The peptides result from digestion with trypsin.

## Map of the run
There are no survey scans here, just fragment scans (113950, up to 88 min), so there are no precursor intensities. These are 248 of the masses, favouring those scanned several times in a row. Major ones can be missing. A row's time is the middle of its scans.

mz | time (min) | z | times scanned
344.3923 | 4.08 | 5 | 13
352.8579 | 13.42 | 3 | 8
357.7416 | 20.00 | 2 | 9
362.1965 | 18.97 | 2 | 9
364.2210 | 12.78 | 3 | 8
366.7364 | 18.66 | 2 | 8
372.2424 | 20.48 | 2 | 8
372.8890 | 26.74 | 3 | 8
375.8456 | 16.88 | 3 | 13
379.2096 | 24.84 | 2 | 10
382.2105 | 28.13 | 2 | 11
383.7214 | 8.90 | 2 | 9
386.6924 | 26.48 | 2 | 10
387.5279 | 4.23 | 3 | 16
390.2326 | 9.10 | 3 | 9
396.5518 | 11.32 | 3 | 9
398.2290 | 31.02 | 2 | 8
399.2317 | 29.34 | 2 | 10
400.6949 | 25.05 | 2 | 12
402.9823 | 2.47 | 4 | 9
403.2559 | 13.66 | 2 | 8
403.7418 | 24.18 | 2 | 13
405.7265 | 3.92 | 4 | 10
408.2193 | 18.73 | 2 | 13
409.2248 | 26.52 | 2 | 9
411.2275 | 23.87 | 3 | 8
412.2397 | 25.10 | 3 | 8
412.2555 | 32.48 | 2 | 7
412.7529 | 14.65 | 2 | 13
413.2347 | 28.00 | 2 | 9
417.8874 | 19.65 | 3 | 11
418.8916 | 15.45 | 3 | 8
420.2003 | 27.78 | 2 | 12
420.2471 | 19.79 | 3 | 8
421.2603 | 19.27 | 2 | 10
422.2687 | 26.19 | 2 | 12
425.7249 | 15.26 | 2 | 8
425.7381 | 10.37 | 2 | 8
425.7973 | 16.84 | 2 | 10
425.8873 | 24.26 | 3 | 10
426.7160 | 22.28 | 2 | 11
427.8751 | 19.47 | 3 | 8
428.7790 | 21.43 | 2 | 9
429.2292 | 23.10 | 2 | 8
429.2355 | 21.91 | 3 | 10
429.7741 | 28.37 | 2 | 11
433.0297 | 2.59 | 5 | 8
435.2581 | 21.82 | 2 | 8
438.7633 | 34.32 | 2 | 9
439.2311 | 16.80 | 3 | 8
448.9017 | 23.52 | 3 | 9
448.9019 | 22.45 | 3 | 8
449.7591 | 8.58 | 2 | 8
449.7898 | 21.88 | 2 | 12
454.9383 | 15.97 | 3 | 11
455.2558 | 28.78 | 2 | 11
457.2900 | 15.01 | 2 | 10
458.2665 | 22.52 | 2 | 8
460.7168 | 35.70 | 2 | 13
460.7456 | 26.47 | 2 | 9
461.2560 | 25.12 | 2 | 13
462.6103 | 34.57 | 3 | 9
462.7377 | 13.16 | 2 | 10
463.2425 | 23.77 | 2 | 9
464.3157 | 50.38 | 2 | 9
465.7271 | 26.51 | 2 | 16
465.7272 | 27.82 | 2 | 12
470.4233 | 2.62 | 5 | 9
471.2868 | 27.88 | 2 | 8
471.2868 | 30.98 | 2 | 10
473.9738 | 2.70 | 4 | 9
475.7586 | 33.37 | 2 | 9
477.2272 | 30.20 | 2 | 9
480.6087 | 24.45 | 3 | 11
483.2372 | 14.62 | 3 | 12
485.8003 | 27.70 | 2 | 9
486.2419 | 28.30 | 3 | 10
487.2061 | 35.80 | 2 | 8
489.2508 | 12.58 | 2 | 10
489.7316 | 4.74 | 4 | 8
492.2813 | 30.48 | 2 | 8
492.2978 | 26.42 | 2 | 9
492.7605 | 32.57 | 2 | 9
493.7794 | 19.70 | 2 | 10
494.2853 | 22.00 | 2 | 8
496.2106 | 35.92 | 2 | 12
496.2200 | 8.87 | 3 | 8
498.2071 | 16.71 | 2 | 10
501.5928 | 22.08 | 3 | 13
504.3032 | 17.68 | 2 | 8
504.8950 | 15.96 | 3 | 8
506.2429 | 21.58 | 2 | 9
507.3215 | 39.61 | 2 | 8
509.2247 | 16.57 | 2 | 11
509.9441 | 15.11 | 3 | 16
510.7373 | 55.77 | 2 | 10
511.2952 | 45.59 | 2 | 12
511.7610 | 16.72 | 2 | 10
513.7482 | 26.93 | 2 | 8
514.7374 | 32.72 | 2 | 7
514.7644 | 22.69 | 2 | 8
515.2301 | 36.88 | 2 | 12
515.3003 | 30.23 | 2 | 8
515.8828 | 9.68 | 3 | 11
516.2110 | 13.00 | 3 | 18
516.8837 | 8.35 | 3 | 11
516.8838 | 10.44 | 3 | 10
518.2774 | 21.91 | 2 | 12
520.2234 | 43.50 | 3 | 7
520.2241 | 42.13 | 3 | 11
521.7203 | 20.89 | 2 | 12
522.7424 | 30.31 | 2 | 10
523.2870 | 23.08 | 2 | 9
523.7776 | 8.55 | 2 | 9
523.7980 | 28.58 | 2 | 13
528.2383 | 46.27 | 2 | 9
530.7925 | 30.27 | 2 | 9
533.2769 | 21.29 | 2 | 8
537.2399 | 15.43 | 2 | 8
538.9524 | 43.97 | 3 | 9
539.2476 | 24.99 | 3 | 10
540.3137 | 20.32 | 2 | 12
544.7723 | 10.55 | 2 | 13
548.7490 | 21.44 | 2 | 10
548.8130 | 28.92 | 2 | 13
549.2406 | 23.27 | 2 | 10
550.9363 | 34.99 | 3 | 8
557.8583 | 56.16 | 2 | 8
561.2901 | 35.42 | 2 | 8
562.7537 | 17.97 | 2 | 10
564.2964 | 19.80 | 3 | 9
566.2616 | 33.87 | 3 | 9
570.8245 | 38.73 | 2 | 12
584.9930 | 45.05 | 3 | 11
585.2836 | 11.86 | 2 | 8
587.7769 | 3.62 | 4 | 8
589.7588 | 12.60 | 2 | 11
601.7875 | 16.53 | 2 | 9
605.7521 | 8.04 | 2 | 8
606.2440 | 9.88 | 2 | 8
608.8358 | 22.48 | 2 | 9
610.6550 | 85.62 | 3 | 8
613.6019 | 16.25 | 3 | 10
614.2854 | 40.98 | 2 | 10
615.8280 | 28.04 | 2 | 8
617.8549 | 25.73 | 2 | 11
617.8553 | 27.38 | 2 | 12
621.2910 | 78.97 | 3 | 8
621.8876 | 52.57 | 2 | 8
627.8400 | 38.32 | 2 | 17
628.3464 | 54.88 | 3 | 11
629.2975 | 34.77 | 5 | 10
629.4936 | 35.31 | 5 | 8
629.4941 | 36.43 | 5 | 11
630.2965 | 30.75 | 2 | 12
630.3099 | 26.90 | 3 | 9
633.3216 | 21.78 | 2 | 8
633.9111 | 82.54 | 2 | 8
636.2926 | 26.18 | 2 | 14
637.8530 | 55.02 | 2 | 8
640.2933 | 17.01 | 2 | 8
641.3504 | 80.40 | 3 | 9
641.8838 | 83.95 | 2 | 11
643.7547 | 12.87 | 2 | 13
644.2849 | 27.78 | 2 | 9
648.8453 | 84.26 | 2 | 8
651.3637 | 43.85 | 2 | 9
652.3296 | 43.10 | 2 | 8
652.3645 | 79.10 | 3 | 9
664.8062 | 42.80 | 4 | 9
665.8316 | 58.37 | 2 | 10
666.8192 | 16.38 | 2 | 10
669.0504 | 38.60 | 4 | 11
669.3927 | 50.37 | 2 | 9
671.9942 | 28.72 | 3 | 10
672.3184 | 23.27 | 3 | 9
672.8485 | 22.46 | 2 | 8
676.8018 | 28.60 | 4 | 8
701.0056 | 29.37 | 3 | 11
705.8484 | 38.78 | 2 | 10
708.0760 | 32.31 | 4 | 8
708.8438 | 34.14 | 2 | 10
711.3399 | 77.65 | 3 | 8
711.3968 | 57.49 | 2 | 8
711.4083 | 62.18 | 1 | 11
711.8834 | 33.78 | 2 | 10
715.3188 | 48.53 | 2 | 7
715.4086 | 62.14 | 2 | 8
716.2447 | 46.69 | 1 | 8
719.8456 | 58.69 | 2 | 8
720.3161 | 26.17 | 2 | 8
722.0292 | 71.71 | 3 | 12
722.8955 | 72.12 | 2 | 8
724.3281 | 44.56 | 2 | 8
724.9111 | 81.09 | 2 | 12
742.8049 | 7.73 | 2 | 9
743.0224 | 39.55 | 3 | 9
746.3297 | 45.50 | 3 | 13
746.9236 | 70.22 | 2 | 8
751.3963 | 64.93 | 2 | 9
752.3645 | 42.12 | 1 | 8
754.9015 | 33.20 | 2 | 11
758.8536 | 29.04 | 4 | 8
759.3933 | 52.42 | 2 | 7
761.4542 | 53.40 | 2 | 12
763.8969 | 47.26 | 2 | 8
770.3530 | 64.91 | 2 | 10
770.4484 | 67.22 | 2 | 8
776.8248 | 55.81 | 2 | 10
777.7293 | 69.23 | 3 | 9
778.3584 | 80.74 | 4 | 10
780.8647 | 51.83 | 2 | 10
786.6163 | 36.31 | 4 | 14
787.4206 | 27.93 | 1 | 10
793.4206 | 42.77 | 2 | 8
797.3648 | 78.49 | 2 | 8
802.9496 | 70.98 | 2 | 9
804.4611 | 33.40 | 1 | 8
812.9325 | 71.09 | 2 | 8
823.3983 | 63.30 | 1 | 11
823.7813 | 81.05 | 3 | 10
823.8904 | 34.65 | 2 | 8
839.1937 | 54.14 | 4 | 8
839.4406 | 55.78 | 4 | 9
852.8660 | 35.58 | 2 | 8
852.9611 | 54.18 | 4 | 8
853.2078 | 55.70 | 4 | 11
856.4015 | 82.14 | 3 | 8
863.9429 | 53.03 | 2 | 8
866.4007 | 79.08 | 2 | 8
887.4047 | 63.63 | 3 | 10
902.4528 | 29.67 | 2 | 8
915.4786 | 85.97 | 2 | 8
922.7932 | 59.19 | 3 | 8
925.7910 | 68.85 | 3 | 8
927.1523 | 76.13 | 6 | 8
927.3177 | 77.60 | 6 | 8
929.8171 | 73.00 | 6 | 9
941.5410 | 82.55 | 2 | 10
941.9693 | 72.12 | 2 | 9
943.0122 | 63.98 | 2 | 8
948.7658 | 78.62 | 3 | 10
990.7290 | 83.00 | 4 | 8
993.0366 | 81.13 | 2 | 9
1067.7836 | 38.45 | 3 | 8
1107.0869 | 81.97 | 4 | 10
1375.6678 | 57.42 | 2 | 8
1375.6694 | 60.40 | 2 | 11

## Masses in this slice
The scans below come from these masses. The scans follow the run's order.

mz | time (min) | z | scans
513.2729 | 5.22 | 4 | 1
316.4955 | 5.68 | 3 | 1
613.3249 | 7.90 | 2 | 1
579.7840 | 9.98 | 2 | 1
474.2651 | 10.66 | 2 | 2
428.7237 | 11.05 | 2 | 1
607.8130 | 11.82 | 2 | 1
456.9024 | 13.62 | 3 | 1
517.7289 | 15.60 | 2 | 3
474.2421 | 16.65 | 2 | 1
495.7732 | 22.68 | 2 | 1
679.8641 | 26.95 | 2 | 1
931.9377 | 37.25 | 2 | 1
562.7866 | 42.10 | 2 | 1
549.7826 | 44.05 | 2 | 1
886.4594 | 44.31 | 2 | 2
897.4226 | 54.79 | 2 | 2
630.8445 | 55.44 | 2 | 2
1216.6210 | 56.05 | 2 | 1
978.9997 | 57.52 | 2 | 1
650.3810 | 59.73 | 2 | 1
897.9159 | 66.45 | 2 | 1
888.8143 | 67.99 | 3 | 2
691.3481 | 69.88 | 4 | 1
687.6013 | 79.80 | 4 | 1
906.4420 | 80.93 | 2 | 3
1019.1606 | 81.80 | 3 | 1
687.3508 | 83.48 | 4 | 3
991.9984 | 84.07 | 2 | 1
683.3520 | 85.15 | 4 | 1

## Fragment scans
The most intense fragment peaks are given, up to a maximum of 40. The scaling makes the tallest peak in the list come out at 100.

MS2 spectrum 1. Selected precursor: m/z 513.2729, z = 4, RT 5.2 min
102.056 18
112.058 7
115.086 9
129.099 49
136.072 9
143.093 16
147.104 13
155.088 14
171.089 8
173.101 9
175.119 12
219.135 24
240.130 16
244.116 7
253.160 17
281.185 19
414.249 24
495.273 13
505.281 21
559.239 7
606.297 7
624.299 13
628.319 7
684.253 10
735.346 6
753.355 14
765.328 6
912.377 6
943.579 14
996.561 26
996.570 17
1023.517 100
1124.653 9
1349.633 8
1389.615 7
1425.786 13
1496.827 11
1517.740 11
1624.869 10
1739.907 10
ID: PAAADGAAATEKPAAGASKPAAR (90%)
Fragment assignments:
102.056 18 E immonium
112.058 7 unassigned
115.086 9 unassigned
129.099 49 unassigned
136.072 9 unassigned
143.093 16 unassigned
147.104 13 unassigned
155.088 14 unassigned
171.089 8 unassigned
173.101 9 unassigned
175.119 12 y1
219.135 24 unassigned
240.130 16 unassigned
244.116 7 unassigned
253.160 17 unassigned
281.185 19 unassigned
414.249 24 y4
495.273 13 unassigned
505.281 21 unassigned
559.239 7 unassigned
606.297 7 unassigned
624.299 13 unassigned
628.319 7 unassigned
684.253 10 unassigned
735.346 6 unassigned
753.355 14 unassigned
765.328 6 unassigned
912.377 6 unassigned
943.579 14 unassigned
996.561 26 y11
996.570 17 unassigned
1023.517 100 unassigned
1124.653 9 y12
1349.633 8 unassigned
1389.615 7 unassigned
1425.786 13 y15
1496.827 11 y16
1517.740 11 unassigned
1624.869 10 y18
1739.907 10 y19

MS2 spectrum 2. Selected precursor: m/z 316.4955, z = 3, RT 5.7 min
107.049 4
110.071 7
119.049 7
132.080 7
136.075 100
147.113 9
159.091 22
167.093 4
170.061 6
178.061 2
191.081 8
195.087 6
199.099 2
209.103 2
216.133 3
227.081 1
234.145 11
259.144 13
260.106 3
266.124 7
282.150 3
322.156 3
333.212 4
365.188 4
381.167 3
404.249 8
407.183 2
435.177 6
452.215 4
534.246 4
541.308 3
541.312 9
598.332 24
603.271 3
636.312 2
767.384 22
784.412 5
ID: YWGHAVSK (99%)
Fragment assignments:
107.049 4 unassigned
110.071 7 H immonium
119.049 7 unassigned
132.080 7 unassigned
136.075 100 Y immonium
147.113 9 y1
159.091 22 W immonium
167.093 4 internal GH-CO
170.061 6 unassigned
178.061 2 unassigned
191.081 8 unassigned
195.087 6 internal GH
199.099 2 unassigned
209.103 2 internal HA
216.133 3 y2-H2O
227.081 1 unassigned
234.145 11 y2
259.144 13 unassigned
260.106 3 unassigned
266.124 7 internal GHA
282.150 3 unassigned
322.156 3 a2
333.212 4 y3
365.188 4 unassigned
381.167 3 internal WGH
404.249 8 y4
407.183 2 unassigned
435.177 6 unassigned
452.215 4 unassigned
534.246 4 unassigned
541.308 3 y5
541.312 9 unassigned
598.332 24 y6
603.271 3 unassigned
636.312 2 unassigned
767.384 22 y7-NH3
784.412 5 y7

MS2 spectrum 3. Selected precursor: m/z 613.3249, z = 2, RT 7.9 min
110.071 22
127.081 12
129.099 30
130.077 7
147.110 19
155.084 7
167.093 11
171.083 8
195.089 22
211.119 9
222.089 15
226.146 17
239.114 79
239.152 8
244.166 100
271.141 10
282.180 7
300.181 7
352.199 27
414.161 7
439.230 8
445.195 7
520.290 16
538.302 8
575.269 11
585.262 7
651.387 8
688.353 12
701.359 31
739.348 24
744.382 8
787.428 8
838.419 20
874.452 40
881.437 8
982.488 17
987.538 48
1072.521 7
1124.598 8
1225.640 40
ID: THLSVISEDPK (99%)
Fragment assignments:
110.071 22 H immonium
127.081 12 unassigned
129.099 30 unassigned
130.077 7 unassigned
147.110 19 unassigned
155.084 7 unassigned
167.093 11 unassigned
171.083 8 unassigned
195.089 22 unassigned
211.119 9 a2
222.089 15 unassigned
226.146 17 unassigned
239.114 79 b2
239.152 8 unassigned
244.166 100 y2
271.141 10 unassigned
282.180 7 unassigned
300.181 7 unassigned
352.199 27 b3
414.161 7 unassigned
439.230 8 b4
445.195 7 internal ISED
520.290 16 b5-H2O
538.302 8 b5
575.269 11 y5
585.262 7 unassigned
651.387 8 b6
688.353 12 y6
701.359 31 unassigned
739.348 24 unassigned
744.382 8 unassigned
787.428 8 y7
838.419 20 unassigned
874.452 40 y8
881.437 8 unassigned
982.488 17 b9
987.538 48 y9
1072.521 7 unassigned
1124.598 8 y10
1225.640 40 precursor

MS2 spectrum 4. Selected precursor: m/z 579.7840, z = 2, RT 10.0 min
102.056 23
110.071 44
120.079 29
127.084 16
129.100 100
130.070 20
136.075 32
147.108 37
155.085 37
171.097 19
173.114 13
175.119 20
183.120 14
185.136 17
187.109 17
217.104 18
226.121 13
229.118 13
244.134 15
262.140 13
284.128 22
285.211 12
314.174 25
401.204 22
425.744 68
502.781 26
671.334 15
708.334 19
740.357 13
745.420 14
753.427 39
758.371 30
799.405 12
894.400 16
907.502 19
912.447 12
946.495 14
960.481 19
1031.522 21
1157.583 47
ID: KEGDQLSPGEV (80%)
Fragment assignments:
102.056 23 E immonium
110.071 44 unassigned
120.079 29 unassigned
127.084 16 unassigned
129.100 100 unassigned
130.070 20 unassigned
136.075 32 unassigned
147.108 37 unassigned
155.085 37 unassigned
171.097 19 unassigned
173.114 13 unassigned
175.119 20 unassigned
183.120 14 unassigned
185.136 17 unassigned
187.109 17 unassigned
217.104 18 unassigned
226.121 13 unassigned
229.118 13 y2-H2O
244.134 15 unassigned
262.140 13 unassigned
284.128 22 unassigned
285.211 12 unassigned
314.174 25 unassigned
401.204 22 y4
425.744 68 unassigned
502.781 26 unassigned
671.334 15 b6
708.334 19 unassigned
740.357 13 b7-H2O
745.420 14 unassigned
753.427 39 unassigned
758.371 30 b7
799.405 12 unassigned
894.400 16 unassigned
907.502 19 unassigned
912.447 12 b9
946.495 14 unassigned
960.481 19 unassigned
1031.522 21 unassigned
1157.583 47 unassigned

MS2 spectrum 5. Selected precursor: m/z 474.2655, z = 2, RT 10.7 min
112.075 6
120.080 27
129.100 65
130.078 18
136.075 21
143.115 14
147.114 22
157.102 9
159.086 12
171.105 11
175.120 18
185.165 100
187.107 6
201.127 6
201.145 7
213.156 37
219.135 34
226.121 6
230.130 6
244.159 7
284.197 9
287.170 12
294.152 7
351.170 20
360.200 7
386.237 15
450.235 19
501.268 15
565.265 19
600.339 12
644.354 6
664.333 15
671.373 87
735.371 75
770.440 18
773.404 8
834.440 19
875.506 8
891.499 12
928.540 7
ID: IVAVDVGM(ox)K (99%)
Fragment assignments:
112.075 6 unassigned
120.080 27 unassigned
129.100 65 unassigned
130.078 18 unassigned
136.075 21 unassigned
143.115 14 unassigned
147.114 22 y1
157.102 9 unassigned
159.086 12 unassigned
171.105 11 unassigned
175.120 18 unassigned
185.165 100 a2
187.107 6 unassigned
201.127 6 unassigned
201.145 7 unassigned
213.156 37 unassigned
219.135 34 unassigned
226.121 6 unassigned
230.130 6 unassigned
244.159 7 unassigned
284.197 9 b3
287.170 12 y3-CH4SO
294.152 7 unassigned
351.170 20 y3
360.200 7 unassigned
386.237 15 y4-CH4SO
450.235 19 y4
501.268 15 y5-CH4SO
565.265 19 y5
600.339 12 y6-CH4SO
644.354 6 unassigned
664.333 15 y6
671.373 87 y7-CH4SO
735.371 75 y7
770.440 18 y8-CH4SO
773.404 8 unassigned
834.440 19 y8
875.506 8 unassigned
891.499 12 unassigned
928.540 7 unassigned

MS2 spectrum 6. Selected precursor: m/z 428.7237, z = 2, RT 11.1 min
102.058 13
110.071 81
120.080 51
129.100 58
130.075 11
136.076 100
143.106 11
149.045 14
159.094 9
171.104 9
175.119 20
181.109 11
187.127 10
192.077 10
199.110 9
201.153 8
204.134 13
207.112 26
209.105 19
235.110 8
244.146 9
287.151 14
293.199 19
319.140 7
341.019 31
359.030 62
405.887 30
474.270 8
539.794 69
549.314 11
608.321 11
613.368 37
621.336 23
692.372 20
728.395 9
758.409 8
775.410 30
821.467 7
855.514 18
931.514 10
ID: YAFNGVGK picked at isotope +1 (75%)
Fragment assignments:
102.058 13 unassigned
110.071 81 unassigned
120.080 51 F immonium
129.100 58 unassigned
130.075 11 unassigned
136.076 100 Y immonium
143.106 11 unassigned
149.045 14 unassigned
159.094 9 unassigned
171.104 9 unassigned
175.119 20 unassigned
181.109 11 unassigned
187.127 10 unassigned
192.077 10 unassigned
199.110 9 unassigned
201.153 8 unassigned
204.134 13 y2
207.112 26 a2
209.105 19 unassigned
235.110 8 b2
244.146 9 unassigned
287.151 14 unassigned
293.199 19 unassigned
319.140 7 internal FNG
341.019 31 unassigned
359.030 62 unassigned
405.887 30 unassigned
474.270 8 y5
539.794 69 unassigned
549.314 11 unassigned
608.321 11 unassigned
613.368 37 unassigned
621.336 23 y6
692.372 20 y7
728.395 9 unassigned
758.409 8 unassigned
775.410 30 unassigned
821.467 7 unassigned
855.514 18 unassigned
931.514 10 unassigned

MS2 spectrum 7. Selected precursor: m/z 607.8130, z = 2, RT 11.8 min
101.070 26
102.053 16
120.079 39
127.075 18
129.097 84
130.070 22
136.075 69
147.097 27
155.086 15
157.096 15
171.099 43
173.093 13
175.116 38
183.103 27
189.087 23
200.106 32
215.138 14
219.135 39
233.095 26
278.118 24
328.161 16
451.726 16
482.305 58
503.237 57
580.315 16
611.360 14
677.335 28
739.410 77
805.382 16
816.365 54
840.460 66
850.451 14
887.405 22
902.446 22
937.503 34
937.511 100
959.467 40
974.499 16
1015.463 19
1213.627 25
ID: YNPTGAEPIPR (99%)
Fragment assignments:
101.070 26 unassigned
102.053 16 unassigned
120.079 39 unassigned
127.075 18 unassigned
129.097 84 unassigned
130.070 22 unassigned
136.075 69 Y immonium
147.097 27 unassigned
155.086 15 unassigned
157.096 15 unassigned
171.099 43 unassigned
173.093 13 unassigned
175.116 38 y1
183.103 27 unassigned
189.087 23 unassigned
200.106 32 unassigned
215.138 14 unassigned
219.135 39 unassigned
233.095 26 unassigned
278.118 24 b2
328.161 16 unassigned
451.726 16 unassigned
482.305 58 y4
503.237 57 unassigned
580.315 16 unassigned
611.360 14 y5
677.335 28 unassigned
739.410 77 y7
805.382 16 unassigned
816.365 54 unassigned
840.460 66 y8
850.451 14 unassigned
887.405 22 unassigned
902.446 22 unassigned
937.503 34 unassigned
937.511 100 y9
959.467 40 unassigned
974.499 16 unassigned
1015.463 19 unassigned
1213.627 25 unassigned

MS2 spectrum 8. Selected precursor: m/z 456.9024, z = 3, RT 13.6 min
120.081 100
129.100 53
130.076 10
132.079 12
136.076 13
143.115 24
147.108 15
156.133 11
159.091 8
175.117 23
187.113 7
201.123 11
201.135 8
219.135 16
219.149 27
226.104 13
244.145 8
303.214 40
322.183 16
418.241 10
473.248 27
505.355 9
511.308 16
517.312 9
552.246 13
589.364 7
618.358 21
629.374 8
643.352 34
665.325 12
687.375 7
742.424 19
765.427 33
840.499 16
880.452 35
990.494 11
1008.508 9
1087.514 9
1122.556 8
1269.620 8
ID: VFNQDFTVDKR (99%)
Fragment assignments:
120.081 100 F immonium
129.100 53 unassigned
130.076 10 unassigned
132.079 12 unassigned
136.076 13 unassigned
143.115 24 unassigned
147.108 15 unassigned
156.133 11 unassigned
159.091 8 unassigned
175.117 23 y1
187.113 7 unassigned
201.123 11 internal TV
201.135 8 unassigned
219.135 16 unassigned
219.149 27 a2
226.104 13 unassigned
244.145 8 unassigned
303.214 40 y2
322.183 16 unassigned
418.241 10 y3
473.248 27 unassigned
505.355 9 unassigned
511.308 16 unassigned
517.312 9 y4
552.246 13 unassigned
589.364 7 unassigned
618.358 21 y5
629.374 8 unassigned
643.352 34 unassigned
665.325 12 unassigned
687.375 7 unassigned
742.424 19 unassigned
765.427 33 y6
840.499 16 unassigned
880.452 35 y7
990.494 11 y8-H2O
1008.508 9 y8
1087.514 9 unassigned
1122.556 8 y9
1269.620 8 y10

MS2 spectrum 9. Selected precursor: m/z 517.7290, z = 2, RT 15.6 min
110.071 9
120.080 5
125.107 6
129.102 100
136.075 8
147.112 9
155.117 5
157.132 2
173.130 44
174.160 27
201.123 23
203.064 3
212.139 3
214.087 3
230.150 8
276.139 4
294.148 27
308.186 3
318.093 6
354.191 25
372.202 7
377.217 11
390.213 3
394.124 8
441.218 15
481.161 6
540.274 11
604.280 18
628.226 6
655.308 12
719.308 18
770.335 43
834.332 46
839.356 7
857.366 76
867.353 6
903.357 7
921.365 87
ID: LSDDYFM(ox)K (99%)
Fragment assignments:
110.071 9 unassigned
120.080 5 F immonium
125.107 6 unassigned
129.102 100 y1-H2O
136.075 8 Y immonium
147.112 9 y1
155.117 5 unassigned
157.132 2 unassigned
173.130 44 a2
174.160 27 unassigned
201.123 23 b2
203.064 3 unassigned
212.139 3 unassigned
214.087 3 unassigned
230.150 8 y2-CH4SO
276.139 4 y2-H2O
294.148 27 y2
308.186 3 unassigned
318.093 6 internal SDD
354.191 25 unassigned
372.202 7 unassigned
377.217 11 y3-CH4SO
390.213 3 unassigned
394.124 8 internal DDY
441.218 15 y3
481.161 6 unassigned
540.274 11 unassigned
604.280 18 y4
628.226 6 unassigned
655.308 12 y5-CH4SO
719.308 18 y5
770.335 43 y6-CH4SO
834.332 46 y6
839.356 7 unassigned
857.366 76 y7-CH4SO
867.353 6 unassigned
903.357 7 y7-H2O
921.365 87 y7

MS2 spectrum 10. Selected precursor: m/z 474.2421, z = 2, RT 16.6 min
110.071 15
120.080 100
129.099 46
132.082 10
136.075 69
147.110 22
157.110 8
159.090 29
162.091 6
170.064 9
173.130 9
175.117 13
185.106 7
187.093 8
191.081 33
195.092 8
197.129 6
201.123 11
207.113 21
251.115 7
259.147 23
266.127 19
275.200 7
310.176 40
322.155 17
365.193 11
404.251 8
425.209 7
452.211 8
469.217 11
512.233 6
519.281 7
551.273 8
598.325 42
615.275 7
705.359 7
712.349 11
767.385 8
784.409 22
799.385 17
Same neutral mass as scan 2, in a different charge state, but 11 min later. The peaks in common include scan 2's y1, y4, y6 and y7.
ID: YWGHAVSK (99%)
Fragment assignments:
110.071 15 H immonium
120.080 100 unassigned
129.099 46 unassigned
132.082 10 unassigned
136.075 69 Y immonium
147.110 22 y1
157.110 8 unassigned
159.090 29 W immonium
162.091 6 unassigned
170.064 9 unassigned
173.130 9 unassigned
175.117 13 unassigned
185.106 7 unassigned
187.093 8 unassigned
191.081 33 unassigned
195.092 8 unassigned
197.129 6 unassigned
201.123 11 unassigned
207.113 21 unassigned
251.115 7 unassigned
259.147 23 unassigned
266.127 19 internal GHA
275.200 7 unassigned
310.176 40 unassigned
322.155 17 a2
365.193 11 internal GHAV
404.251 8 y4
425.209 7 unassigned
452.211 8 unassigned
469.217 11 unassigned
512.233 6 unassigned
519.281 7 unassigned
551.273 8 unassigned
598.325 42 y6
615.275 7 b5
705.359 7 unassigned
712.349 11 unassigned
767.385 8 y7-NH3
784.409 22 y7
799.385 17 unassigned

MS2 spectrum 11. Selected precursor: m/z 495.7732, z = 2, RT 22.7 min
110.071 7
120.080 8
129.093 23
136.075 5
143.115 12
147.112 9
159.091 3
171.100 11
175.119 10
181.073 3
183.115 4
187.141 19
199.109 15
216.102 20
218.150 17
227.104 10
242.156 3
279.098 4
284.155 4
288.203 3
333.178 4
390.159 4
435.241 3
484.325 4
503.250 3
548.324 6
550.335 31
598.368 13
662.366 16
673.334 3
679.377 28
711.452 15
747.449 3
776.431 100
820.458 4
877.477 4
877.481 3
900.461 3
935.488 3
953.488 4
ID: TNINLM(ox)LR (90%)
Fragment assignments:
110.071 7 unassigned
120.080 8 unassigned
129.093 23 unassigned
136.075 5 unassigned
143.115 12 unassigned
147.112 9 unassigned
159.091 3 unassigned
171.100 11 unassigned
175.119 10 y1
181.073 3 unassigned
183.115 4 unassigned
187.141 19 unassigned
199.109 15 unassigned
216.102 20 b2
218.150 17 unassigned
227.104 10 unassigned
242.156 3 unassigned
279.098 4 unassigned
284.155 4 unassigned
288.203 3 y2
333.178 4 unassigned
390.159 4 unassigned
435.241 3 y3
484.325 4 y4-CH4SO
503.250 3 unassigned
548.324 6 y4
550.335 31 unassigned
598.368 13 y5-CH4SO
662.366 16 y5
673.334 3 unassigned
679.377 28 unassigned
711.452 15 y6-CH4SO
747.449 3 unassigned
776.431 100 unassigned
820.458 4 unassigned
877.477 4 unassigned
877.481 3 unassigned
900.461 3 unassigned
935.488 3 unassigned
953.488 4 unassigned

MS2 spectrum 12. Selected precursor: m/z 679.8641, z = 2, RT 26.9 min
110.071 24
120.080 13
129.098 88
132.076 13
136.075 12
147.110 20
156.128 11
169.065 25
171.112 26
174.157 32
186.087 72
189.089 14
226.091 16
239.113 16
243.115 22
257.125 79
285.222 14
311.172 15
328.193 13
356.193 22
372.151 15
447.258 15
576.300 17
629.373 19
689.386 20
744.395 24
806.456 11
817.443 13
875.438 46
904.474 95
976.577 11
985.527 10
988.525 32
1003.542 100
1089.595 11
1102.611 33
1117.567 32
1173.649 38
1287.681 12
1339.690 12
ID: GQAVVSQLENSVK (99%)
Fragment assignments:
110.071 24 unassigned
120.080 13 unassigned
129.098 88 unassigned
132.076 13 unassigned
136.075 12 unassigned
147.110 20 unassigned
156.128 11 unassigned
169.065 25 unassigned
171.112 26 internal AV
174.157 32 unassigned
186.087 72 b2
189.089 14 unassigned
226.091 16 unassigned
239.113 16 b3-H2O
243.115 22 unassigned
257.125 79 b3
285.222 14 unassigned
311.172 15 unassigned
328.193 13 unassigned
356.193 22 b4
372.151 15 unassigned
447.258 15 y4
576.300 17 y5
629.373 19 unassigned
689.386 20 y6
744.395 24 unassigned
806.456 11 unassigned
817.443 13 y7
875.438 46 unassigned
904.474 95 y8
976.577 11 unassigned
985.527 10 y9-H2O
988.525 32 unassigned
1003.542 100 y9
1089.595 11 unassigned
1102.611 33 y10
1117.567 32 unassigned
1173.649 38 y11
1287.681 12 unassigned
1339.690 12 unassigned

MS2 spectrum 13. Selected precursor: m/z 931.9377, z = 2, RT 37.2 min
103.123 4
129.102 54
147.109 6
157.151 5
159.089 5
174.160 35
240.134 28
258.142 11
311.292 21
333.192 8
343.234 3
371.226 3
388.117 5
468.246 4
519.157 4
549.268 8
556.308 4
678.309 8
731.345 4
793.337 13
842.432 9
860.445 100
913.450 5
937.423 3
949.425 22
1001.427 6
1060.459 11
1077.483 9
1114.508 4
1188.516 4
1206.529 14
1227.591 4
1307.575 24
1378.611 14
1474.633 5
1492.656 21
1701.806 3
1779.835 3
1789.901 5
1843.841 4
ID: GSLINATEQGVDESEWK (99%)
Fragment assignments:
103.123 4 unassigned
129.102 54 y1-H2O
147.109 6 unassigned
157.151 5 unassigned
159.089 5 W immonium
174.160 35 unassigned
240.134 28 b3-H2O
258.142 11 b3
311.292 21 unassigned
333.192 8 y2
343.234 3 a4
371.226 3 b4
388.117 5 unassigned
468.246 4 b5-NH3
519.157 4 unassigned
549.268 8 y4
556.308 4 b6
678.309 8 y5
731.345 4 unassigned
793.337 13 y6
842.432 9 unassigned
860.445 100 unassigned
913.450 5 unassigned
937.423 3 unassigned
949.425 22 y8
1001.427 6 unassigned
1060.459 11 y9-NH3
1077.483 9 y9
1114.508 4 unassigned
1188.516 4 y10-H2O
1206.529 14 y10
1227.591 4 unassigned
1307.575 24 y11
1378.611 14 y12
1474.633 5 y13-H2O
1492.656 21 y13
1701.806 3 y15-NH3
1779.835 3 unassigned
1789.901 5 unassigned
1843.841 4 unassigned

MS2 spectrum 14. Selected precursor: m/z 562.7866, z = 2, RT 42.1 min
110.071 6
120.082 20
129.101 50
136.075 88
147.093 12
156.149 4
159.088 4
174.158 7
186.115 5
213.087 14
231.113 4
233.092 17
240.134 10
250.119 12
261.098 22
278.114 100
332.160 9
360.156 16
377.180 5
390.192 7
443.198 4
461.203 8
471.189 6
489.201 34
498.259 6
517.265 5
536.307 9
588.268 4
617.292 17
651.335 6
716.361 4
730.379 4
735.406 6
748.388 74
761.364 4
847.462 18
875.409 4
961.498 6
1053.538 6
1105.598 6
ID: YNVPDFEKI (99%)
Fragment assignments:
110.071 6 unassigned
120.082 20 F immonium
129.101 50 unassigned
136.075 88 Y immonium
147.093 12 unassigned
156.149 4 unassigned
159.088 4 unassigned
174.158 7 unassigned
186.115 5 unassigned
213.087 14 internal PD
231.113 4 unassigned
233.092 17 unassigned
240.134 10 unassigned
250.119 12 a2
261.098 22 unassigned
278.114 100 b2
332.160 9 unassigned
360.156 16 b3-NH3
377.180 5 b3
390.192 7 unassigned
443.198 4 unassigned
461.203 8 unassigned
471.189 6 unassigned
489.201 34 internal PDFE
498.259 6 unassigned
517.265 5 unassigned
536.307 9 y4
588.268 4 unassigned
617.292 17 internal PDFEK
651.335 6 y5
716.361 4 unassigned
730.379 4 y6-H2O
735.406 6 unassigned
748.388 74 y6
761.364 4 unassigned
847.462 18 y7
875.409 4 unassigned
961.498 6 y8
1053.538 6 unassigned
1105.598 6 unassigned

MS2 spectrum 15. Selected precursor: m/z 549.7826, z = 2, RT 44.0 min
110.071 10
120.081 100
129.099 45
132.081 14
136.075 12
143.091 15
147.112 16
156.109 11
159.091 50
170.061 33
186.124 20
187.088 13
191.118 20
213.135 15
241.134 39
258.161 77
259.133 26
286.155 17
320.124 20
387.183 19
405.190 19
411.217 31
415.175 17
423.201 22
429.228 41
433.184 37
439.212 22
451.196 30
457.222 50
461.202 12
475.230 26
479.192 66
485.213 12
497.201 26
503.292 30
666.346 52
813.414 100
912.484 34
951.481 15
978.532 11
ID: WVFYGGLEK (99%)
Fragment assignments:
110.071 10 unassigned
120.081 100 F immonium
129.099 45 unassigned
132.081 14 unassigned
136.075 12 Y immonium
143.091 15 unassigned
147.112 16 y1
156.109 11 unassigned
159.091 50 W immonium
170.061 33 unassigned
186.124 20 unassigned
187.088 13 unassigned
191.118 20 unassigned
213.135 15 unassigned
241.134 39 unassigned
258.161 77 a2
259.133 26 unassigned
286.155 17 b2
320.124 20 unassigned
387.183 19 unassigned
405.190 19 unassigned
411.217 31 unassigned
415.175 17 unassigned
423.201 22 unassigned
429.228 41 unassigned
433.184 37 unassigned
439.212 22 unassigned
451.196 30 unassigned
457.222 50 unassigned
461.202 12 unassigned
475.230 26 unassigned
479.192 66 unassigned
485.213 12 unassigned
497.201 26 unassigned
503.292 30 unassigned
666.346 52 y6
813.414 100 y7
912.484 34 y8
951.481 15 unassigned
978.532 11 unassigned

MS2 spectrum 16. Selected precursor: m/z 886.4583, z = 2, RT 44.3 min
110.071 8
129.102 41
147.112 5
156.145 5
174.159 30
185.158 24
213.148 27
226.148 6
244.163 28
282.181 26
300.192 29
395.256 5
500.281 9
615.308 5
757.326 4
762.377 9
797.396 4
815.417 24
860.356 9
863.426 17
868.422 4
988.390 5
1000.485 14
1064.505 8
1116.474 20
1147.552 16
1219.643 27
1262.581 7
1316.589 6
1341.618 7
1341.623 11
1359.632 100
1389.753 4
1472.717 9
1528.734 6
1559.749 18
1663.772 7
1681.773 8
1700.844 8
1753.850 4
ID: IVSLPDFHTFDQQPK (99%)
Fragment assignments:
110.071 8 H immonium
129.102 41 y1-H2O
147.112 5 y1
156.145 5 unassigned
174.159 30 unassigned
185.158 24 unassigned
213.148 27 unassigned
226.148 6 unassigned
244.163 28 y2
282.181 26 b3-H2O
300.192 29 b3
395.256 5 unassigned
500.281 9 y4
615.308 5 y5
757.326 4 unassigned
762.377 9 y6
797.396 4 unassigned
815.417 24 unassigned
860.356 9 unassigned
863.426 17 y7
868.422 4 unassigned
988.390 5 unassigned
1000.485 14 y8
1064.505 8 unassigned
1116.474 20 unassigned
1147.552 16 y9
1219.643 27 unassigned
1262.581 7 y10
1316.589 6 unassigned
1341.618 7 unassigned
1341.623 11 y11-H2O
1359.632 100 y11
1389.753 4 unassigned
1472.717 9 y12
1528.734 6 b13
1559.749 18 y13
1663.772 7 unassigned
1681.773 8 unassigned
1700.844 8 unassigned
1753.850 4 unassigned

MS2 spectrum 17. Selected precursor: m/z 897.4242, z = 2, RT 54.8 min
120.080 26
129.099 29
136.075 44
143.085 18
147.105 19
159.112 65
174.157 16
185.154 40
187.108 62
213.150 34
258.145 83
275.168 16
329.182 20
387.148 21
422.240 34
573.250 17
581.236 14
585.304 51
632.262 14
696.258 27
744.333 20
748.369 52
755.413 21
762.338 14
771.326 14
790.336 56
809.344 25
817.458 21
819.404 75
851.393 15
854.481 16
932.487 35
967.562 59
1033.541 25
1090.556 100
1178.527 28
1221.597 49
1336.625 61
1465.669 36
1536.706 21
ID: SVAAEDMGTIAYYFQK (99%)
Fragment assignments:
120.080 26 F immonium
129.099 29 unassigned
136.075 44 Y immonium
143.085 18 unassigned
147.105 19 unassigned
159.112 65 a2
174.157 16 unassigned
185.154 40 unassigned
187.108 62 b2
213.150 34 unassigned
258.145 83 b3
275.168 16 y2
329.182 20 b4
387.148 21 internal AAED
422.240 34 y3
573.250 17 b6
581.236 14 unassigned
585.304 51 y4
632.262 14 unassigned
696.258 27 unassigned
744.333 20 unassigned
748.369 52 y5
755.413 21 unassigned
762.338 14 unassigned
771.326 14 unassigned
790.336 56 unassigned
809.344 25 unassigned
817.458 21 unassigned
819.404 75 y6
851.393 15 unassigned
854.481 16 unassigned
932.487 35 y7
967.562 59 unassigned
1033.541 25 y8
1090.556 100 y9
1178.527 28 unassigned
1221.597 49 y10
1336.625 61 y11
1465.669 36 y12
1536.706 21 y13

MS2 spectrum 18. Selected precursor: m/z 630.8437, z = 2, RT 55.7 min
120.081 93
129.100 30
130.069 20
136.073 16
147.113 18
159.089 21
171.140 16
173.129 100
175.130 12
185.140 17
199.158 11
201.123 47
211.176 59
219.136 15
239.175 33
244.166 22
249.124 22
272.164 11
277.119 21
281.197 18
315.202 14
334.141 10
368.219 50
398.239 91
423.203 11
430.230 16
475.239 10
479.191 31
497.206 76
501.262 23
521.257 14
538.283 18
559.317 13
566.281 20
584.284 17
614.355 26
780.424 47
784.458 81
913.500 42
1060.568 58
ID: SLFEGLIADAPK (70%) or SLFEGLLADAPK (30%)
I/L variants: identical fragment masses.
Fragment assignments for the first candidate:
120.081 93 F immonium
129.100 30 unassigned
130.069 20 unassigned
136.073 16 unassigned
147.113 18 y1
159.089 21 unassigned
171.140 16 unassigned
173.129 100 a2
175.130 12 unassigned
185.140 17 unassigned
199.158 11 unassigned
201.123 47 b2
211.176 59 unassigned
219.136 15 unassigned
239.175 33 unassigned
244.166 22 y2
249.124 22 internal FE-CO
272.164 11 unassigned
277.119 21 internal FE
281.197 18 unassigned
315.202 14 y3
334.141 10 internal FEG
368.219 50 unassigned
398.239 91 unassigned
423.203 11 unassigned
430.230 16 y4
475.239 10 unassigned
479.191 31 unassigned
497.206 76 unassigned
501.262 23 y5
521.257 14 unassigned
538.283 18 unassigned
559.317 13 unassigned
566.281 20 unassigned
584.284 17 unassigned
614.355 26 y6
780.424 47 unassigned
784.458 81 y8
913.500 42 y9
1060.568 58 y10

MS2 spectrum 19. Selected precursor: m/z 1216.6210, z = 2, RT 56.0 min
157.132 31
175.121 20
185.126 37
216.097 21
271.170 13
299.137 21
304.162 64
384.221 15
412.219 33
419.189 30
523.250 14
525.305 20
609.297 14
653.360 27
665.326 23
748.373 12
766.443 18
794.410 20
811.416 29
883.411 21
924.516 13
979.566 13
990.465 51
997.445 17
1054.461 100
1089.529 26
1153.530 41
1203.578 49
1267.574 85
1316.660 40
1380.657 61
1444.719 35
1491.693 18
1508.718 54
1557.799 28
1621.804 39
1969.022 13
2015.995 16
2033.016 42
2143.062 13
ID: ALSQPSNLLQLNVGNAM(ox)FVDER (99%)
Fragment assignments:
157.132 31 a2
175.121 20 y1
185.126 37 b2
216.097 21 internal SQ
271.170 13 unassigned
299.137 21 internal PSN
304.162 64 y2
384.221 15 unassigned
412.219 33 internal PSNL
419.189 30 y3
523.250 14 unassigned
525.305 20 internal PSNLL
609.297 14 unassigned
653.360 27 internal PSNLLQ
665.326 23 y5
748.373 12 unassigned
766.443 18 unassigned
794.410 20 b8-NH3
811.416 29 unassigned
883.411 21 unassigned
924.516 13 b9
979.566 13 unassigned
990.465 51 y9-CH4SO
997.445 17 y8
1054.461 100 y9
1089.529 26 y10-CH4SO
1153.530 41 y10
1203.578 49 y11-CH4SO
1267.574 85 y11
1316.660 40 y12-CH4SO
1380.657 61 y12
1444.719 35 y13-CH4SO
1491.693 18 y13-NH3
1508.718 54 y13
1557.799 28 y14-CH4SO
1621.804 39 y14
1969.022 13 y18-CH4SO
2015.995 16 y18-NH3
2033.016 42 y18
2143.062 13 y19-H2O

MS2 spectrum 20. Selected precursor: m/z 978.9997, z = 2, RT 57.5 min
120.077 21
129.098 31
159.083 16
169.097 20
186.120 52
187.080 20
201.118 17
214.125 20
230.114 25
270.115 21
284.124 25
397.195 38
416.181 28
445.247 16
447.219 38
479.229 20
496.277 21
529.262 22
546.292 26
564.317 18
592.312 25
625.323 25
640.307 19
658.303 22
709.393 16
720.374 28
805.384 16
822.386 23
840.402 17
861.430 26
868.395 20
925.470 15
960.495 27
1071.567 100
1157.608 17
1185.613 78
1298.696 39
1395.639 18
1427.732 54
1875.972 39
ID: DATQIEINPLSEVVGQDK picked at isotope +1 (90%)
Fragment assignments:
120.077 21 unassigned
129.098 31 unassigned
159.083 16 unassigned
169.097 20 unassigned
186.120 52 unassigned
187.080 20 unassigned
201.118 17 unassigned
214.125 20 unassigned
230.114 25 internal TQ
270.115 21 unassigned
284.124 25 unassigned
397.195 38 unassigned
416.181 28 b4
445.247 16 unassigned
447.219 38 y4
479.229 20 unassigned
496.277 21 unassigned
529.262 22 b5
546.292 26 y5
564.317 18 unassigned
592.312 25 unassigned
625.323 25 unassigned
640.307 19 unassigned
658.303 22 b6
709.393 16 unassigned
720.374 28 unassigned
805.384 16 unassigned
822.386 23 unassigned
840.402 17 unassigned
861.430 26 y8
868.395 20 b8-NH3
925.470 15 unassigned
960.495 27 unassigned
1071.567 100 y10
1157.608 17 unassigned
1185.613 78 y11
1298.696 39 y12
1395.639 18 unassigned
1427.732 54 y13
1875.972 39 unassigned

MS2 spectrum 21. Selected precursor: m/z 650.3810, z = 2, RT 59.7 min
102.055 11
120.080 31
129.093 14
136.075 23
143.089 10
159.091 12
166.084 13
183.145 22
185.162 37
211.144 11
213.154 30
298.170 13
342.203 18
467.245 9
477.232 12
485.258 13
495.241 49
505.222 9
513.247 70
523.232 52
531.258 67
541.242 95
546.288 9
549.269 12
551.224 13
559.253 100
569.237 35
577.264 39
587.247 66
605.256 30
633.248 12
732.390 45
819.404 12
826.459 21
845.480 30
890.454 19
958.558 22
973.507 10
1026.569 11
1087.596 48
ID: IVELISVLEER (99%)
Fragment assignments:
102.055 11 E immonium
120.080 31 unassigned
129.093 14 unassigned
136.075 23 unassigned
143.089 10 unassigned
159.091 12 unassigned
166.084 13 unassigned
183.145 22 unassigned
185.162 37 a2
211.144 11 unassigned
213.154 30 unassigned
298.170 13 unassigned
342.203 18 b3
467.245 9 unassigned
477.232 12 unassigned
485.258 13 unassigned
495.241 49 unassigned
505.222 9 unassigned
513.247 70 unassigned
523.232 52 unassigned
531.258 67 unassigned
541.242 95 unassigned
546.288 9 y4
549.269 12 unassigned
551.224 13 unassigned
559.253 100 unassigned
569.237 35 unassigned
577.264 39 unassigned
587.247 66 unassigned
605.256 30 unassigned
633.248 12 unassigned
732.390 45 y6
819.404 12 unassigned
826.459 21 unassigned
845.480 30 y7
890.454 19 unassigned
958.558 22 y8
973.507 10 unassigned
1026.569 11 unassigned
1087.596 48 y9

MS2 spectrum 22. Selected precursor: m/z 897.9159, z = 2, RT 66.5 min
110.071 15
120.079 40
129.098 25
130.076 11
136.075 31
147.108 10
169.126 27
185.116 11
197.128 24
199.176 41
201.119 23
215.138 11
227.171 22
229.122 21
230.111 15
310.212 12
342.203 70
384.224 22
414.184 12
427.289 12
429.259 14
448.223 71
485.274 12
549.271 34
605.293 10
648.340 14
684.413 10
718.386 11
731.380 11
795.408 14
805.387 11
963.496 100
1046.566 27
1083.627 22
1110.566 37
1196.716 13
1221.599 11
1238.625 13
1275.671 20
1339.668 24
ID: FGDSAAEYQSFYPVLT (55%)
Fragment assignments:
110.071 15 unassigned
120.079 40 F immonium
129.098 25 unassigned
130.076 11 unassigned
136.075 31 Y immonium
147.108 10 unassigned
169.126 27 unassigned
185.116 11 unassigned
197.128 24 unassigned
199.176 41 unassigned
201.119 23 unassigned
215.138 11 y2-H2O
227.171 22 unassigned
229.122 21 unassigned
230.111 15 unassigned
310.212 12 unassigned
342.203 70 unassigned
384.224 22 unassigned
414.184 12 unassigned
427.289 12 unassigned
429.259 14 unassigned
448.223 71 unassigned
485.274 12 unassigned
549.271 34 unassigned
605.293 10 unassigned
648.340 14 unassigned
684.413 10 unassigned
718.386 11 unassigned
731.380 11 unassigned
795.408 14 unassigned
805.387 11 unassigned
963.496 100 unassigned
1046.566 27 unassigned
1083.627 22 unassigned
1110.566 37 unassigned
1196.716 13 unassigned
1221.599 11 unassigned
1238.625 13 unassigned
1275.671 20 unassigned
1339.668 24 unassigned

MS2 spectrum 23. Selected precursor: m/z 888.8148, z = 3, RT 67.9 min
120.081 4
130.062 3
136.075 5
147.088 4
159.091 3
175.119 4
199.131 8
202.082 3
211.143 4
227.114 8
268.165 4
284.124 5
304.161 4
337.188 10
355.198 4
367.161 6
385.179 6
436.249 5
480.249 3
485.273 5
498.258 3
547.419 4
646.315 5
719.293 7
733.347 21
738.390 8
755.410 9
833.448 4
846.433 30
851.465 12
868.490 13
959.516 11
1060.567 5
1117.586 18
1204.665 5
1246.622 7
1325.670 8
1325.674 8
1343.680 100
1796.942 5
ID: ASLNVGNVLPLGSVPEGTIISNVEER (99%)
Fragment assignments:
120.081 4 unassigned
130.062 3 unassigned
136.075 5 unassigned
147.088 4 unassigned
159.091 3 unassigned
175.119 4 y1
199.131 8 unassigned
202.082 3 internal SN
211.143 4 internal LP
227.114 8 unassigned
268.165 4 internal PLG
284.124 5 internal PEG
304.161 4 y2
337.188 10 unassigned
355.198 4 internal PLGS
367.161 6 unassigned
385.179 6 unassigned
436.249 5 unassigned
480.249 3 unassigned
485.273 5 b5
498.258 3 internal PEGTI
547.419 4 unassigned
646.315 5 y5
719.293 7 unassigned
733.347 21 y6
738.390 8 unassigned
755.410 9 b8
833.448 4 unassigned
846.433 30 y7
851.465 12 b9-NH3
868.490 13 b9
959.516 11 y8
1060.567 5 y9
1117.586 18 y10
1204.665 5 b13-H2O
1246.622 7 y11
1325.670 8 y12-H2O
1325.674 8 unassigned
1343.680 100 y12
1796.942 5 y17

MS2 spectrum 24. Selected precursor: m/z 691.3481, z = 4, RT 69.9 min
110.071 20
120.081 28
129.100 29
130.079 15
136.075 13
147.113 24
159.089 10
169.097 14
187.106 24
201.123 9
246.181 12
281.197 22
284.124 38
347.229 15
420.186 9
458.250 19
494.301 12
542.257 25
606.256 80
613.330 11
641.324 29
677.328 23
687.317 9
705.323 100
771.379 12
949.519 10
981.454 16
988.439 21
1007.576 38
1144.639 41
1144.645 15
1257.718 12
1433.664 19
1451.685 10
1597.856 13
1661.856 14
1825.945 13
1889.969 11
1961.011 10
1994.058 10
ID: KGSM(ox)ADVPADLM(ox)EQIHGLETLFTVK (99%)
Fragment assignments:
110.071 20 H immonium
120.081 28 F immonium
129.100 29 unassigned
130.079 15 unassigned
136.075 13 unassigned
147.113 24 y1
159.089 10 unassigned
169.097 14 b2-NH3
187.106 24 unassigned
201.123 9 internal TV
246.181 12 y2
281.197 22 unassigned
284.124 38 internal PAD
347.229 15 y3
420.186 9 unassigned
458.250 19 unassigned
494.301 12 y4
542.257 25 b11-H2O²⁺
606.256 80 b6
613.330 11 unassigned
641.324 29 b7-CH4SO
677.328 23 a7
687.317 9 b7-H2O
705.323 100 b7
771.379 12 unassigned
949.519 10 unassigned
981.454 16 unassigned
988.439 21 b10
1007.576 38 y9
1144.639 41 y10
1144.645 15 unassigned
1257.718 12 y11
1433.664 19 unassigned
1451.685 10 unassigned
1597.856 13 y14-CH4SO
1661.856 14 y14
1825.945 13 unassigned
1889.969 11 y16
1961.011 10 y17
1994.058 10 y18-CH4SO

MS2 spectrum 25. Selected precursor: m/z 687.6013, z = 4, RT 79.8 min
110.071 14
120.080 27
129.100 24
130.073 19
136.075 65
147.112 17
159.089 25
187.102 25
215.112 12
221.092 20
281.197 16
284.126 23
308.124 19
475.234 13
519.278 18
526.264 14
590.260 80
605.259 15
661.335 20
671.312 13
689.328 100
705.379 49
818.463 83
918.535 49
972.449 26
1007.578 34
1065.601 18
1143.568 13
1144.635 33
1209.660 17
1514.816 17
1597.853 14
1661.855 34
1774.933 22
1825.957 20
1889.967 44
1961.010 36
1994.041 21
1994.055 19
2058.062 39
ID: KGSMADVPADLM(ox)EQIHGLETLFTVK picked at isotope +1 (90%)
Fragment assignments:
110.071 14 H immonium
120.080 27 F immonium
129.100 24 unassigned
130.073 19 unassigned
136.075 65 unassigned
147.112 17 y1
159.089 25 unassigned
187.102 25 unassigned
215.112 12 unassigned
221.092 20 unassigned
281.197 16 unassigned
284.126 23 internal PAD
308.124 19 unassigned
475.234 13 b5
519.278 18 unassigned
526.264 14 unassigned
590.260 80 b6
605.259 15 unassigned
661.335 20 a7
671.312 13 b7-H2O
689.328 100 b7
705.379 49 unassigned
818.463 83 unassigned
918.535 49 unassigned
972.449 26 b10
1007.578 34 y9
1065.601 18 unassigned
1143.568 13 unassigned
1144.635 33 y10
1209.660 17 unassigned
1514.816 17 y13
1597.853 14 y14-CH4SO
1661.855 34 y14
1774.933 22 y15
1825.957 20 unassigned
1889.967 44 y16
1961.010 36 y17
1994.041 21 unassigned
1994.055 19 y18-CH4SO
2058.062 39 y18

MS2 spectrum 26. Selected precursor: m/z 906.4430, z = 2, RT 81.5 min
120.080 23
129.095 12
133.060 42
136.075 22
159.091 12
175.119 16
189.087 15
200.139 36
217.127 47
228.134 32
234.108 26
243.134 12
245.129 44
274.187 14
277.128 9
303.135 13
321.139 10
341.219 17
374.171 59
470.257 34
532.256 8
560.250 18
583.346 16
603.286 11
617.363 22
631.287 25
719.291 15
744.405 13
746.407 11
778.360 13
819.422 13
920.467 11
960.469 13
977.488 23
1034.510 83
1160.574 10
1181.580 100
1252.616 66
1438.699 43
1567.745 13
ID: PFEWAFGGTSDTLEVR (90%)
Fragment assignments:
120.080 23 F immonium
129.095 12 unassigned
133.060 42 unassigned
136.075 22 unassigned
159.091 12 W immonium
175.119 16 y1
189.087 15 internal TS
200.139 36 unassigned
217.127 47 unassigned
228.134 32 unassigned
234.108 26 unassigned
243.134 12 internal LE
245.129 44 b2
274.187 14 y2
277.128 9 unassigned
303.135 13 unassigned
321.139 10 unassigned
341.219 17 unassigned
374.171 59 b3
470.257 34 unassigned
532.256 8 a4
560.250 18 b4
583.346 16 unassigned
603.286 11 unassigned
617.363 22 y5
631.287 25 b5
719.291 15 unassigned
744.405 13 unassigned
746.407 11 unassigned
778.360 13 b6
819.422 13 y7
920.467 11 y8
960.469 13 y9-NH3
977.488 23 y9
1034.510 83 y10
1160.574 10 unassigned
1181.580 100 y11
1252.616 66 y12
1438.699 43 y13
1567.745 13 y14

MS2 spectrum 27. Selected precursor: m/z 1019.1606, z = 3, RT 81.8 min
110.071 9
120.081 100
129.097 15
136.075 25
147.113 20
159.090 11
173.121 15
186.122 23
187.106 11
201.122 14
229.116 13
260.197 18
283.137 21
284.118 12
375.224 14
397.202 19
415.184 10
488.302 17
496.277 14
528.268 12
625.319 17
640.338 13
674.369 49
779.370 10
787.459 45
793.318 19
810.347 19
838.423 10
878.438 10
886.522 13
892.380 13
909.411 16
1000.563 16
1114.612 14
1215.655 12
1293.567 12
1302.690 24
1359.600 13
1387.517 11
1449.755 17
ID: YFDNGNVVSTNTFFFSTNNVIGEIDIK (99%)
Fragment assignments:
110.071 9 unassigned
120.081 100 F immonium
129.097 15 unassigned
136.075 25 Y immonium
147.113 20 y1
159.090 11 unassigned
173.121 15 unassigned
186.122 23 unassigned
187.106 11 internal VS
201.122 14 internal ID-CO
229.116 13 internal ID
260.197 18 y2
283.137 21 unassigned
284.118 12 unassigned
375.224 14 y3
397.202 19 unassigned
415.184 10 internal GEID
488.302 17 y4
496.277 14 unassigned
528.268 12 unassigned
625.319 17 unassigned
640.338 13 unassigned
674.369 49 y6
779.370 10 unassigned
787.459 45 y7
793.318 19 b7-NH3
810.347 19 b7
838.423 10 unassigned
878.438 10 unassigned
886.522 13 y8
892.380 13 b8-NH3
909.411 16 b8
1000.563 16 y9
1114.612 14 y10
1215.655 12 y11
1293.567 12 unassigned
1302.690 24 y12
1359.600 13 unassigned
1387.517 11 unassigned
1449.755 17 y13

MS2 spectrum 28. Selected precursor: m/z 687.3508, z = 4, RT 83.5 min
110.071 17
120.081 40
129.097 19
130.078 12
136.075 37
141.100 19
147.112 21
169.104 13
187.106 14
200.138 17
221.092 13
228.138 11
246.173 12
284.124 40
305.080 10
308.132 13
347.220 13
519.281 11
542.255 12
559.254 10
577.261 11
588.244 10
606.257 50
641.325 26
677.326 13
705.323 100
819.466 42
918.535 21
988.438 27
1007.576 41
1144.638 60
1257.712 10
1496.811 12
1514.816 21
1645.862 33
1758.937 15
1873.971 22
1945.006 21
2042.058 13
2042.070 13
Compared with scan 24, the neutral mass is about 15.99 Da lighter. The peaks in common include that scan's b6, b7, b10, y1, y9, y10 and y11. Moved by the same mass: that scan's y14 to 1645.862, y16 to 1873.971, y17 to 1945.006.
ID: KGSM(ox)ADVPADLMEQIHGLETLFTVK (90%)
Fragment assignments:
110.071 17 H immonium
120.081 40 F immonium
129.097 19 unassigned
130.078 12 unassigned
136.075 37 unassigned
141.100 19 unassigned
147.112 21 y1
169.104 13 unassigned
187.106 14 unassigned
200.138 17 unassigned
221.092 13 unassigned
228.138 11 unassigned
246.173 12 unassigned
284.124 40 internal PAD
305.080 10 unassigned
308.132 13 unassigned
347.220 13 unassigned
519.281 11 unassigned
542.255 12 b11-H2O²⁺
559.254 10 unassigned
577.261 11 unassigned
588.244 10 b6-H2O
606.257 50 b6
641.325 26 b7-CH4SO
677.326 13 a7
705.323 100 b7
819.466 42 y7-H2O
918.535 21 unassigned
988.438 27 b10
1007.576 41 y9
1144.638 60 y10
1257.712 10 y11
1496.811 12 y13-H2O
1514.816 21 y13
1645.862 33 y14
1758.937 15 y15
1873.971 22 y16
1945.006 21 y17
2042.058 13 y18
2042.070 13 unassigned

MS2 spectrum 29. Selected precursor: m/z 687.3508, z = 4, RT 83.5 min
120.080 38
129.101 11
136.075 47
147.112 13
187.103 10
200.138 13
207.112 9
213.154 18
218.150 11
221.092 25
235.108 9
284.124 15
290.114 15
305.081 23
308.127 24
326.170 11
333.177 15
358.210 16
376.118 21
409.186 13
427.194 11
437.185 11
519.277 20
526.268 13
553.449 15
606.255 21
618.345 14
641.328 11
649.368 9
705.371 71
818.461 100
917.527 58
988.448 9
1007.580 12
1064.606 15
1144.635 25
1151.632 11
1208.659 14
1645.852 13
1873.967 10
The same precursor as scan 28 and at about the same time. Recurring here: scan 28's b6, b10, y1, y9, y10, y14 and y16.
ID: KGSM(ox)ADVPADLMEQIHGLETLFTVK (90%)
Fragment assignments:
120.080 38 F immonium
129.101 11 y1-H2O
136.075 47 unassigned
147.112 13 y1
187.103 10 unassigned
200.138 13 unassigned
207.112 9 unassigned
213.154 18 unassigned
218.150 11 unassigned
221.092 25 unassigned
235.108 9 unassigned
284.124 15 unassigned
290.114 15 unassigned
305.081 23 unassigned
308.127 24 unassigned
326.170 11 unassigned
333.177 15 unassigned
358.210 16 unassigned
376.118 21 unassigned
409.186 13 unassigned
427.194 11 unassigned
437.185 11 unassigned
519.277 20 unassigned
526.268 13 unassigned
553.449 15 unassigned
606.255 21 b6
618.345 14 unassigned
641.328 11 b7-CH4SO
649.368 9 unassigned
705.371 71 unassigned
818.461 100 unassigned
917.527 58 unassigned
988.448 9 b10
1007.580 12 y9
1064.606 15 unassigned
1144.635 25 y10
1151.632 11 unassigned
1208.659 14 unassigned
1645.852 13 y14
1873.967 10 y16

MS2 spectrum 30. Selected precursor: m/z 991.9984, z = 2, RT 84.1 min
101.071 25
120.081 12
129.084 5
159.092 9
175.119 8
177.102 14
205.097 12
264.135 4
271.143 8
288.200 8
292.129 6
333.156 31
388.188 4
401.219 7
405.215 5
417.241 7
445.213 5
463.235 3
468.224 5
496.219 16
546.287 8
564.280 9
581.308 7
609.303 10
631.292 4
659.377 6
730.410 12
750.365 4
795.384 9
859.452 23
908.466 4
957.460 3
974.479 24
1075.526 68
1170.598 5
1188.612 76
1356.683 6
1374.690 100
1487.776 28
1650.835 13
ID: GFQYLWLTDEALEELR (99%)
Fragment assignments:
101.071 25 Q immonium
120.081 12 F immonium
129.084 5 unassigned
159.092 9 W immonium
175.119 8 y1
177.102 14 a2
205.097 12 b2
264.135 4 internal QY-CO
271.143 8 unassigned
288.200 8 y2
292.129 6 internal QY
333.156 31 b3
388.188 4 unassigned
401.219 7 internal WLT
405.215 5 internal QYL
417.241 7 unassigned
445.213 5 unassigned
463.235 3 internal YLW
468.224 5 a4
496.219 16 b4
546.287 8 y4
564.280 9 unassigned
581.308 7 a5
609.303 10 b5
631.292 4 unassigned
659.377 6 y5
730.410 12 y6
750.365 4 unassigned
795.384 9 b6
859.452 23 y7
908.466 4 b7
957.460 3 y8-NH3
974.479 24 y8
1075.526 68 y9
1170.598 5 y10-H2O
1188.612 76 y10
1356.683 6 y11-H2O
1374.690 100 y11
1487.776 28 y12
1650.835 13 y13

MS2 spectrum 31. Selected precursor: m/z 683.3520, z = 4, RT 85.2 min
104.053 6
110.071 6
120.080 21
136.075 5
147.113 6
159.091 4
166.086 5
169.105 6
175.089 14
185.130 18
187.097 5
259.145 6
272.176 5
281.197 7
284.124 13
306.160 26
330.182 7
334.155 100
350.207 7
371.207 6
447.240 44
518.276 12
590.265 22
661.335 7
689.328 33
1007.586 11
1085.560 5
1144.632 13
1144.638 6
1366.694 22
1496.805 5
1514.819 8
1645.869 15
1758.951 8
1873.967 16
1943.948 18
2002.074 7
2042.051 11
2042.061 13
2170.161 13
Against scan 28, the neutral mass is about 16.00 Da lighter. The peaks in common include scan 28's y1, y9, y10, y13, y14, y15, y16 and y18. Moved by the same mass: that scan's b6 to 590.265, b7 to 689.328.
ID: KGSMADVPADLMEQIHGLETLFTVK (90%)
Fragment assignments:
104.053 6 M immonium
110.071 6 H immonium
120.080 21 F immonium
136.075 5 unassigned
147.113 6 y1
159.091 4 unassigned
166.086 5 unassigned
169.105 6 unassigned
175.089 14 unassigned
185.130 18 unassigned
187.097 5 unassigned
259.145 6 unassigned
272.176 5 unassigned
281.197 7 unassigned
284.124 13 internal PAD
306.160 26 unassigned
330.182 7 unassigned
334.155 100 unassigned
350.207 7 unassigned
371.207 6 unassigned
447.240 44 unassigned
518.276 12 unassigned
590.265 22 b6
661.335 7 a7
689.328 33 b7
1007.586 11 y9
1085.560 5 unassigned
1144.632 13 unassigned
1144.638 6 y10
1366.694 22 unassigned
1496.805 5 y13-H2O
1514.819 8 y13
1645.869 15 y14
1758.951 8 y15
1873.967 16 y16
1943.948 18 unassigned
2002.074 7 unassigned
2042.051 11 unassigned
2042.061 13 y18
2170.161 13 unassigned

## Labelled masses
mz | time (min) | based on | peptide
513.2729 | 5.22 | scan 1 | PAAADGAAATEKPAAGASKPAAR
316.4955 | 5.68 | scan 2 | YWGHAVSK
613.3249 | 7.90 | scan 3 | THLSVISEDPK
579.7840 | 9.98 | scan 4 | KEGDQLSPGEV (uncertain)
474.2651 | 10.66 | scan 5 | IVAVDVGM(ox)K
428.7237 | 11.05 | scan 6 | YAFNGVGK picked at isotope +1 (uncertain)
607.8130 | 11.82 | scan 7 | YNPTGAEPIPR
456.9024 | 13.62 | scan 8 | VFNQDFTVDKR
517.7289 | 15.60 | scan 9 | LSDDYFM(ox)K
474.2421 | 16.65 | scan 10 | YWGHAVSK
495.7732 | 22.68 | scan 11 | TNINLM(ox)LR
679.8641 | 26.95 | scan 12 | GQAVVSQLENSVK
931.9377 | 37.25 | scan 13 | GSLINATEQGVDESEWK
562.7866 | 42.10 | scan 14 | YNVPDFEKI
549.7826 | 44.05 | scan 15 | WVFYGGLEK
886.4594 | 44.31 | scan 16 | IVSLPDFHTFDQQPK
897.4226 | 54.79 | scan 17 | SVAAEDMGTIAYYFQK
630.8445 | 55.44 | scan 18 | SLFEGLIADAPK (I or L uncertain)
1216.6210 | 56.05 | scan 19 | ALSQPSNLLQLNVGNAM(ox)FVDER
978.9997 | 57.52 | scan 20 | DATQIEINPLSEVVGQDK picked at isotope +1
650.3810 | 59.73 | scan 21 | IVELISVLEER
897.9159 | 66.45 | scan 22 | FGDSAAEYQSFYPVLT (uncertain)
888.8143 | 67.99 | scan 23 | ASLNVGNVLPLGSVPEGTIISNVEER
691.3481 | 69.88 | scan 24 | KGSM(ox)ADVPADLM(ox)EQIHGLETLFTVK
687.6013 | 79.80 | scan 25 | KGSMADVPADLM(ox)EQIHGLETLFTVK picked at isotope +1
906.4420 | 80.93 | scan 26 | PFEWAFGGTSDTLEVR
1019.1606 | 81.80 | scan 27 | YFDNGNVVSTNTFFFSTNNVIGEIDIK
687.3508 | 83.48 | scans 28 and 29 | KGSM(ox)ADVPADLMEQIHGLETLFTVK
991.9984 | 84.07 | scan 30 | GFQYLWLTDEALEELR
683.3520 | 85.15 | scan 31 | KGSMADVPADLMEQIHGLETLFTVK